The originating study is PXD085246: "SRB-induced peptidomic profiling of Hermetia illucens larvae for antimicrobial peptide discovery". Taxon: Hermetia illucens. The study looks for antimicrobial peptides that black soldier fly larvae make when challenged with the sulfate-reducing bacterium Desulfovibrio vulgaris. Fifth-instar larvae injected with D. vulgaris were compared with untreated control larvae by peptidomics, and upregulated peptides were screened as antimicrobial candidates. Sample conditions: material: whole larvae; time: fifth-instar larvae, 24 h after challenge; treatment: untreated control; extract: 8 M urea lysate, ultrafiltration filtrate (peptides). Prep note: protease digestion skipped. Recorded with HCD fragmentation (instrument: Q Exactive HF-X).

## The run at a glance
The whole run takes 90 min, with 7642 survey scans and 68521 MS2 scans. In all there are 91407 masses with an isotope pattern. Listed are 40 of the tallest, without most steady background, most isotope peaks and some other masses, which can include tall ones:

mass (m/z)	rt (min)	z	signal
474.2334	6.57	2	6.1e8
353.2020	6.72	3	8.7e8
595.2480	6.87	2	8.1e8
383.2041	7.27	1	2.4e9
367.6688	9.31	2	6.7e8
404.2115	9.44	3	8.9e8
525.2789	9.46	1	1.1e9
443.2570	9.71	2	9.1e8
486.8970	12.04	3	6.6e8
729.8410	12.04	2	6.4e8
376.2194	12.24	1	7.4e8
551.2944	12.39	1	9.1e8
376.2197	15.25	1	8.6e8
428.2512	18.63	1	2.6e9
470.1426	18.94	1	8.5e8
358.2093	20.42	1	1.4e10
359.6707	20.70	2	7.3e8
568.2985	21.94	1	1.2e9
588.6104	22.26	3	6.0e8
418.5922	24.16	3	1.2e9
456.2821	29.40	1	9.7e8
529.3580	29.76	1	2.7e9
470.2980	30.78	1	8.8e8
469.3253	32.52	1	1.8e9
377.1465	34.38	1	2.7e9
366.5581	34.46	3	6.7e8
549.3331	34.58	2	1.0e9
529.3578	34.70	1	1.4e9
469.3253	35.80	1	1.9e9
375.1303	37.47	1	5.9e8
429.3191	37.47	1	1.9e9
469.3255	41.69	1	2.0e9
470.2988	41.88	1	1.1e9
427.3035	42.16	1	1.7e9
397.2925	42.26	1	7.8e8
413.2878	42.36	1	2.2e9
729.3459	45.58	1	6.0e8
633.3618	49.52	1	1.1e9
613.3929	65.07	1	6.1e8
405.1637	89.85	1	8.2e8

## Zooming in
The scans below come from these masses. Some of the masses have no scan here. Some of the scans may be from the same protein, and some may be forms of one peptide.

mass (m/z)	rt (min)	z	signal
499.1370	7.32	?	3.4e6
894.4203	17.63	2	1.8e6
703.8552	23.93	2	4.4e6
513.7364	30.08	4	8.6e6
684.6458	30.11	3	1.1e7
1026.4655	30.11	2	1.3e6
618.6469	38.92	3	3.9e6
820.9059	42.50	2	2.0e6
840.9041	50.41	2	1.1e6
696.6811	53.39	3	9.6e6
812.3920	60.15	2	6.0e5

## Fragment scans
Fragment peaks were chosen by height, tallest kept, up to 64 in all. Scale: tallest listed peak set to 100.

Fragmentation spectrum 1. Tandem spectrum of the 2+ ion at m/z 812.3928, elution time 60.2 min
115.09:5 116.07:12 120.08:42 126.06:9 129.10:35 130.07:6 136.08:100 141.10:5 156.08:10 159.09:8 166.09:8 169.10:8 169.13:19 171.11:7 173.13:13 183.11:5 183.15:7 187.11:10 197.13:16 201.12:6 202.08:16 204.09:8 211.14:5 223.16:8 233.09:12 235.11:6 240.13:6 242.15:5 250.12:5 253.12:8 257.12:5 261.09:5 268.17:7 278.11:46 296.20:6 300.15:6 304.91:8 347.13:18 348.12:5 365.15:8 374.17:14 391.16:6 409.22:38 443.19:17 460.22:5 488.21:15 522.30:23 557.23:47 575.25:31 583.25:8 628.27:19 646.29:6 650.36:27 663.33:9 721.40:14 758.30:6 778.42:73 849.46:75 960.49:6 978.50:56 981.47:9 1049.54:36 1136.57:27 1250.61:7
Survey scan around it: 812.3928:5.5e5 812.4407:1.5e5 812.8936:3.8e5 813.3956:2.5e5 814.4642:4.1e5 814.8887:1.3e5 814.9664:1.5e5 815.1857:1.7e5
Matched peaks: 166.09 (y1 +F); 253.12 (y2 +S); 409.22 (y3 +R); 522.30 (y4 +I); 650.36 (y5 +Q); 721.40 (y6 +A); 778.42 (y7 +G); 849.46 (y8 +A); 978.50 (y9 +E); 1049.54 (y10 +A); 1136.57 (y11 +S); 1250.61 (y12 +N); 374.17 (b3 +[Gln->pyro-Glu]-QVY); 488.21 (b4 +N); 575.25 (b5 +S); 646.29 (b6 +A); 235.11 (y2-H2O); 960.49 (y9-H2O); 557.23 (b5-H2O); 628.27 (b6-H2O); 758.30 (b7-NH3); 183.11 (a2); 460.22 (a4); 202.08 (internal-NS); 242.15 (internal-QI); 250.12 (internal-YN-CO); 257.12 (internal-GAQ); 278.11 (internal-YN); 347.13 (internal-YNS-H2O); 365.15 (internal-YNS); 120.08 (imm(F)); 136.08 (imm(Y))
Plausible peptides:
#1 [Gln->pyro-Glu]-QVYNSAEAGAQIRSF (confidence 0.99)
Source protein: Pupal cuticle protein Edg-78E (HERILL_LOCUS13171, A0A7R8V1E0)

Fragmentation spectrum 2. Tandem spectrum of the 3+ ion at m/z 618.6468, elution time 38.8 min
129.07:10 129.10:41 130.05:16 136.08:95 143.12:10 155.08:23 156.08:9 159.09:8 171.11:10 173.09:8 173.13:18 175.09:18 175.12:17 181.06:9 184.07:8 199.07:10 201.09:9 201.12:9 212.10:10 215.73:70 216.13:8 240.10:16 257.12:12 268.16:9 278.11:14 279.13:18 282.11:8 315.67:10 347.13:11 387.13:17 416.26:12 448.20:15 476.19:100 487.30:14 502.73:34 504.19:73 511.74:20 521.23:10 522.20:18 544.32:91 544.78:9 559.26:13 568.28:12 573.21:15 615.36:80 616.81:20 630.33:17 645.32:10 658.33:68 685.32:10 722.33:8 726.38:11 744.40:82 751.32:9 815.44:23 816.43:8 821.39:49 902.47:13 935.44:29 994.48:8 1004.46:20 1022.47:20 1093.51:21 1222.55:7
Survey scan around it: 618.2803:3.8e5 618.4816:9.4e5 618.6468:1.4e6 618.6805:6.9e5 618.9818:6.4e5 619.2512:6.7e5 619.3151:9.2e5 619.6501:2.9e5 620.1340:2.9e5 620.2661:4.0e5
Matched peaks: 175.12 (y1 +R); 416.26 (y3 +QI); 487.30 (y4 +A); 544.32 (y5 +G); 615.36 (y6 +A); 744.40 (y7 +E); 815.44 (y8 +A); 902.47 (y9 +S); 559.26 (b4-NH3); 658.33 (b5-NH3); 821.39 (b6-NH3); 935.44 (b7-NH3); 1022.47 (b8-NH3); 511.74 (b8-NH3^2); 1093.51 (b9-NH3); 1222.55 (b10-NH3); 129.07 (internal-AG); 173.09 (internal-AE-CO); 201.09 (internal-AE); 257.12 (internal-GAQ); 278.11 (internal-YN); 136.08 (imm(Y))
Plausible peptides:
#1 QYRQVYNSAEAGAQIR (confidence 0.99)
Source protein: Pupal cuticle protein Edg-78E (HERILL_LOCUS13171, A0A7R8V1E0)

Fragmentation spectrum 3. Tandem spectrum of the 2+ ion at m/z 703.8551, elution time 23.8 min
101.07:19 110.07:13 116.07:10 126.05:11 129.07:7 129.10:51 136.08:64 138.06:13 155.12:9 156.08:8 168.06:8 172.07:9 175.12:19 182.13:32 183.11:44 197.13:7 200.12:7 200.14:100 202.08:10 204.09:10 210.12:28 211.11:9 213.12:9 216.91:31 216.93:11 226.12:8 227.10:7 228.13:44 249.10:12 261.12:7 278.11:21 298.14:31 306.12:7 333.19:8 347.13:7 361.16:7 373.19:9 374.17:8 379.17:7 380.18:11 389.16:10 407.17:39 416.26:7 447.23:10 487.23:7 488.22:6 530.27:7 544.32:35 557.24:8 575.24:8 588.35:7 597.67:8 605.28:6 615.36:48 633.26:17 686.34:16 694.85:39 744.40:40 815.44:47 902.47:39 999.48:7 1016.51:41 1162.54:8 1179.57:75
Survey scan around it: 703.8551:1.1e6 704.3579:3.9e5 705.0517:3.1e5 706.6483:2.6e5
Compared with scan 2, this peptide measures about 447.22 Da lighter. Shared peaks include scan 2's y1, y3, y5, y6, y7, y8 and y9.
Matched peaks: 175.12 (y1 +R); 416.26 (y3 +QI); 544.32 (y5 +GA); 615.36 (y6 +A); 744.40 (y7 +E); 815.44 (y8 +A); 902.47 (y9 +S); 1016.51 (y10 +N); 1179.57 (y11 +Y); 228.13 (b2 +QV); 999.48 (y10-NH3); 1162.54 (y11-NH3); 210.12 (b2-H2O); 211.11 (b2-NH3); 373.19 (b3-H2O); 374.17 (b3-NH3); 487.23 (b4-H2O); 488.22 (b4-NH3); 575.24 (b5-NH3); 101.07 (a1); 200.14 (a2); 694.85 (prec-H2O^2); 129.07 (internal-AG); 202.08 (internal-NS); 278.11 (internal-YN); 136.08 (imm(Y))
Plausible peptides:
#1 QVYNSAEAGAQIR (confidence 0.99)
Source protein: Pupal cuticle protein Edg-78E (HERILL_LOCUS13171, A0A7R8V1E0)

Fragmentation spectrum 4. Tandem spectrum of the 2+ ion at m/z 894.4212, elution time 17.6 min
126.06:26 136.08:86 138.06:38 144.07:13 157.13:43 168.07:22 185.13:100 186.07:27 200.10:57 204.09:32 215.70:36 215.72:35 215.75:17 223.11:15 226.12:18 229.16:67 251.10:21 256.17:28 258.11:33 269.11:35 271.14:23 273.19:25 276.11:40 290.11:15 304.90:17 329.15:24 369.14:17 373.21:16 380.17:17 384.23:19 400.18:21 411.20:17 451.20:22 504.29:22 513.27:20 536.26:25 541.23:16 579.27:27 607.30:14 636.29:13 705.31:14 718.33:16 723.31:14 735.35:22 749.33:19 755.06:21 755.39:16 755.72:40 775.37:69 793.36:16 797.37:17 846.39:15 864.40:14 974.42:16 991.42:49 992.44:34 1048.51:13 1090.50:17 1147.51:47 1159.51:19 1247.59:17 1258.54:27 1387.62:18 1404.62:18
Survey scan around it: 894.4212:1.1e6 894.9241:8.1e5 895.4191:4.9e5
Matched peaks: 269.11 (y2 +YS); 541.23 (y5 +QGS); 991.42 (y10); 1090.50 (y11 +V); 1147.51 (y12 +G); 1404.62 (y14 +EQ); 185.13 (b2 +IA); 256.17 (b3 +A); 384.23 (b4 +Q); 513.27 (b5 +E); 1048.51 (b11); 1247.59 (b13 +QA); 251.10 (y2-H2O); 1258.54 (y13-NH3); 793.36 (y16-H2O^2); 157.13 (a2); 271.14 (internal-AAQ); 329.15 (internal-AQE); 380.17 (internal-GGHQ); 400.18 (internal-AAQE); 136.08 (imm(Y))
Plausible peptides:
#1 IAAQEQGVGGHQAQGSYS (confidence 0.99)
Source protein: Pupal cuticle protein Edg-78E (HERILL_LOCUS13171, A0A7R8V1E0)

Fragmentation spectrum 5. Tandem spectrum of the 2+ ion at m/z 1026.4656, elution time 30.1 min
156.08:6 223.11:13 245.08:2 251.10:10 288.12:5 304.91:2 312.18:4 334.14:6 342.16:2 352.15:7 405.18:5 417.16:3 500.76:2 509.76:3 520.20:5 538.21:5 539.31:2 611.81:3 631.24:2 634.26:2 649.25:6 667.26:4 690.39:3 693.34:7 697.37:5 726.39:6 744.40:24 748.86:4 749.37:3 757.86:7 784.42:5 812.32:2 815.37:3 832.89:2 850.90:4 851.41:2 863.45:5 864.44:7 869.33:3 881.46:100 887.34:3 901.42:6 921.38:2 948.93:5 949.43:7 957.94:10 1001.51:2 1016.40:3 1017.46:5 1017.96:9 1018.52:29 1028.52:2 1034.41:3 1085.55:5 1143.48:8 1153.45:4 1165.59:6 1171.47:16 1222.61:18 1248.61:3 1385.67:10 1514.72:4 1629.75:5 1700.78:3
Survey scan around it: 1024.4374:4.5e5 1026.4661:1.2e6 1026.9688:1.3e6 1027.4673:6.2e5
Matched peaks: 156.08 (y1 +H); 312.18 (y2 +R); 539.31 (y4 +NI); 697.37 (y6 +GT); 881.46 (y8 +PS); 1018.52 (y9 +H); 509.76 (y9^2); 1165.59 (y10 +F); 1222.61 (y11 +G); 611.81 (y11^2); 1385.67 (y12 +Y); 693.34 (y12^2); 1514.72 (y13 +E); 757.86 (y13^2); 1629.75 (y14 +D); 815.37 (y14^2); 1700.78 (y15 +A); 850.90 (y15^2); 901.42 (y16^2 +T); 251.10 (b2 +SY); 352.15 (b3 +T); 538.21 (b5 +AD); 667.26 (b6 +E); 887.34 (b8 +YG); 1034.41 (b9 +F); 1171.47 (b10 +H); 948.93 (b17^2); 863.45 (y8-H2O); 864.44 (y8-NH3); 500.76 (y9-H2O^2); 748.86 (y13-H2O^2); 334.14 (b3-H2O); 405.18 (b4-H2O); 520.20 (b5-H2O); 649.25 (b6-H2O); 869.33 (b8-H2O); 1016.40 (b9-H2O); 1153.45 (b10-H2O); 223.11 (a2); 1143.48 (a10); 1017.46 (prec-H2O^2); 245.08 (internal-DE); 288.12 (internal-TAD); 342.16 (internal-GFH); 417.16 (internal-TADE); 949.43 (b17^2+i); 1017.96 (prec-H2O^2+i)
Plausible peptides:
#1 SYTADEYGFHPSGTNIRH (confidence 0.99)
Source protein: Pupal cuticle protein Edg-78E (HERILL_LOCUS13171, A0A7R8V1E0)

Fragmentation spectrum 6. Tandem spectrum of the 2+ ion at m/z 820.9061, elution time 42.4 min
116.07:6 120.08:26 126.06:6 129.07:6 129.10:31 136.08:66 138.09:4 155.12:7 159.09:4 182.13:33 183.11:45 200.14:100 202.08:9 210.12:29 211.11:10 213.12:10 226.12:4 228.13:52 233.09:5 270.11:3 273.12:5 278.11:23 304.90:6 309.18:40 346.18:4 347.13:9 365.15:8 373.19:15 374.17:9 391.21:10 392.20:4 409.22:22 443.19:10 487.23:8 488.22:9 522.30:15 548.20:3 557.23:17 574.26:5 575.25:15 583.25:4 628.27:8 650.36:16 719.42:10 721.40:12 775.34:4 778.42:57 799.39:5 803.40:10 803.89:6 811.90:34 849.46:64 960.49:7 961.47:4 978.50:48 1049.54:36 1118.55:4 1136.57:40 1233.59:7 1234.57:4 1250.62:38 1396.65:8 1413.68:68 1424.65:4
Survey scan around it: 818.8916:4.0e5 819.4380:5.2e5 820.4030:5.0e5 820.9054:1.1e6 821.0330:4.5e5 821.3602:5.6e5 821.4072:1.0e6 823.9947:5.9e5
Relative to scan 1, this peptide measures about 17.03 Da heavier. The peaks in common include that scan's y5, y6, y7, y8, y9, y10, y11 and y12.
Matched peaks: 409.22 (y3 +RSF); 522.30 (y4 +I); 650.36 (y5 +Q); 721.40 (y6 +A); 778.42 (y7 +G); 849.46 (y8 +A); 978.50 (y9 +E); 1049.54 (y10 +A); 1136.57 (y11 +S); 1250.62 (y12 +N); 1413.68 (y13 +Y); 228.13 (b2 +QV); 391.21 (y3-H2O); 960.49 (y9-H2O); 961.47 (y9-NH3); 1233.59 (y12-NH3); 1396.65 (y13-NH3); 210.12 (b2-H2O); 211.11 (b2-NH3); 373.19 (b3-H2O); 374.17 (b3-NH3); 487.23 (b4-H2O); 488.22 (b4-NH3); 574.26 (b5-H2O); 575.25 (b5-NH3); 200.14 (a2); 811.90 (prec-H2O^2); 129.07 (internal-AG); 202.08 (internal-NS); 273.12 (internal-NSA); 278.11 (internal-YN); 347.13 (internal-YNS-H2O); 365.15 (internal-YNS); 120.08 (imm(F)); 136.08 (imm(Y))
Plausible peptides:
#1 QVYNSAEAGAQIRSF (confidence 0.99)
Source protein: Pupal cuticle protein Edg-78E (HERILL_LOCUS13171, A0A7R8V1E0)

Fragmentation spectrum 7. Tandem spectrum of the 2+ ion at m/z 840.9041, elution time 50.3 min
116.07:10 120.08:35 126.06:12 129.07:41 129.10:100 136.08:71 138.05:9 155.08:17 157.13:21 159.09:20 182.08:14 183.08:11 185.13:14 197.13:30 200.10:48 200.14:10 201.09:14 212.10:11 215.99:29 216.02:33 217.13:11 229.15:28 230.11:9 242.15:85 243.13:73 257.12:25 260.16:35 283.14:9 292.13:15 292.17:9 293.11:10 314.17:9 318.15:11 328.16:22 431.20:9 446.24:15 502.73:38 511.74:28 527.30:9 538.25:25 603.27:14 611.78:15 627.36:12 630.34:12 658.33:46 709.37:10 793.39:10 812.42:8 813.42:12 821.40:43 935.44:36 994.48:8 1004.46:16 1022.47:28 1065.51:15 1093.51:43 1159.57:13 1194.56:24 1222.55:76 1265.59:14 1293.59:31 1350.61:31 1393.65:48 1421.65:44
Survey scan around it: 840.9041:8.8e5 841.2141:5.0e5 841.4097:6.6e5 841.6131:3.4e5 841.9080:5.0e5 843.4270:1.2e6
Matched peaks: 260.16 (y2 +QI); 431.20 (b3 +[Gln->pyro-Glu]-QYR); 658.33 (b5 +QV); 821.40 (b6 +Y); 935.44 (b7 +N); 1022.47 (b8 +S); 511.74 (b8^2); 1093.51 (b9 +A); 1222.55 (b10 +E); 611.78 (b10^2); 1293.59 (b11 +A); 1350.61 (b12 +G); 1421.65 (b13 +A); 242.15 (y2-H2O); 243.13 (y2-NH3); 314.17 (y3-NH3); 1004.46 (b8-H2O); 502.73 (b8-H2O^2); 538.25 (b9-H2O^2); 603.27 (b10-NH3^2); 630.34 (a5); 1065.51 (a9); 1194.56 (a10); 1265.59 (a11); 1393.65 (a13); 129.07 (internal-AG); 183.08 (internal-AE-H2O); 200.10 (internal-AQ); 201.09 (internal-AE); 257.12 (internal-GAQ); 328.16 (internal-AGAQ); 136.08 (imm(Y))
Plausible peptides:
#1 [Gln->pyro-Glu]-QYRQVYNSAEAGAQI (confidence 0.99)
Source protein: Pupal cuticle protein Edg-78E (HERILL_LOCUS13171, A0A7R8V1E0)

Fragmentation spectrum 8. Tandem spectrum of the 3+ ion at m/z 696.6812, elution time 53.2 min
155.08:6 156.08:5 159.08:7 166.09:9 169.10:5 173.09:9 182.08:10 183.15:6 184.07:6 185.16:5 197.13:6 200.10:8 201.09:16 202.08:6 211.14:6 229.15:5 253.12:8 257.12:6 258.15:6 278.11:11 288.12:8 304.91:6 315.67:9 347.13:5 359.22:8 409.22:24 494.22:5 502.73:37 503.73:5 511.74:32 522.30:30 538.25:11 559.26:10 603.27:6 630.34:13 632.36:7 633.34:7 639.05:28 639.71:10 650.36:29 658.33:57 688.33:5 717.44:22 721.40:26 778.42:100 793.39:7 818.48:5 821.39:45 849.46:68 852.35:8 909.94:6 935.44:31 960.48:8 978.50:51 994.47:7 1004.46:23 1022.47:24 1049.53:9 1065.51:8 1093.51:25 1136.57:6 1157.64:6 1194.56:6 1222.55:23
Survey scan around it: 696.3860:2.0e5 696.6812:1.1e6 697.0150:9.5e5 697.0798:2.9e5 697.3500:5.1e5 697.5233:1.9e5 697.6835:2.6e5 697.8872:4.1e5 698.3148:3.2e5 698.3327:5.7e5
Compared with scan 2, this peptide measures about 234.10 Da heavier. Shifted by that mass: scan 2's y1 to 409.22 (y3 here), y3 to 650.36 (y5 here), y4 to 721.40 (y6 here), y5 to 778.42 (y7 here), y6 to 849.46 (y8 here).
Matched peaks: 166.09 (y1 +F); 253.12 (y2 +S); 409.22 (y3 +R); 522.30 (y4 +I); 650.36 (y5 +Q); 721.40 (y6 +A); 778.42 (y7 +G); 849.46 (y8 +A); 978.50 (y9 +E); 1136.57 (y11 +SA); 632.36 (y5-H2O); 633.34 (y5-NH3); 559.26 (b4-NH3); 658.33 (b5-NH3); 821.39 (b6-NH3); 935.44 (b7-NH3); 1022.47 (b8-NH3); 511.74 (b8-NH3^2); 1093.51 (b9-NH3); 1222.55 (b10-NH3); 909.94 (b16-NH3^2); 159.08 (internal-SA); 173.09 (internal-AE-CO); 184.07 (internal-NS-H2O); 200.10 (internal-AQ); 201.09 (internal-AE); 202.08 (internal-NS); 257.12 (internal-GAQ); 278.11 (internal-YN); 288.12 (internal-SAE)
Plausible peptides:
#1 QYRQVYNSAEAGAQIRSF (confidence 0.99)
Source protein: Pupal cuticle protein Edg-78E (HERILL_LOCUS13171, A0A7R8V1E0)

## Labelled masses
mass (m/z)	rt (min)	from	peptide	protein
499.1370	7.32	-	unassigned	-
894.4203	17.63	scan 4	IAAQEQGVGGHQAQGSYS	Pupal cuticle protein Edg-78E (A0A7R8V1E0)
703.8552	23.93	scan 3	QVYNSAEAGAQIR	Pupal cuticle protein Edg-78E (A0A7R8V1E0)
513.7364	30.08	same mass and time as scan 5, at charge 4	SYTADEYGFHPSGTNIRH	Pupal cuticle protein Edg-78E (A0A7R8V1E0)
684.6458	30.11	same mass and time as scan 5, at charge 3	SYTADEYGFHPSGTNIRH	Pupal cuticle protein Edg-78E (A0A7R8V1E0)
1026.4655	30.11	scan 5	SYTADEYGFHPSGTNIRH	Pupal cuticle protein Edg-78E (A0A7R8V1E0)
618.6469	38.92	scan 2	QYRQVYNSAEAGAQIR	Pupal cuticle protein Edg-78E (A0A7R8V1E0)
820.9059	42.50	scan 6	QVYNSAEAGAQIRSF	Pupal cuticle protein Edg-78E (A0A7R8V1E0)
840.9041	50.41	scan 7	[Gln->pyro-Glu]-QYRQVYNSAEAGAQI	Pupal cuticle protein Edg-78E (A0A7R8V1E0)
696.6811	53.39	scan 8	QYRQVYNSAEAGAQIRSF	Pupal cuticle protein Edg-78E (A0A7R8V1E0)
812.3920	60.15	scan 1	[Gln->pyro-Glu]-QVYNSAEAGAQIRSF	Pupal cuticle protein Edg-78E (A0A7R8V1E0)

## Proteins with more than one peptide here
- Scans 1, 2, 3, 4, 5, 6, 7 and 8: 7 peptides of Pupal cuticle protein Edg-78E (HERILL_LOCUS13171, A0A7R8V1E0). These scans cover residues 17-34, 54-71 and 83-100 of its 100 residues.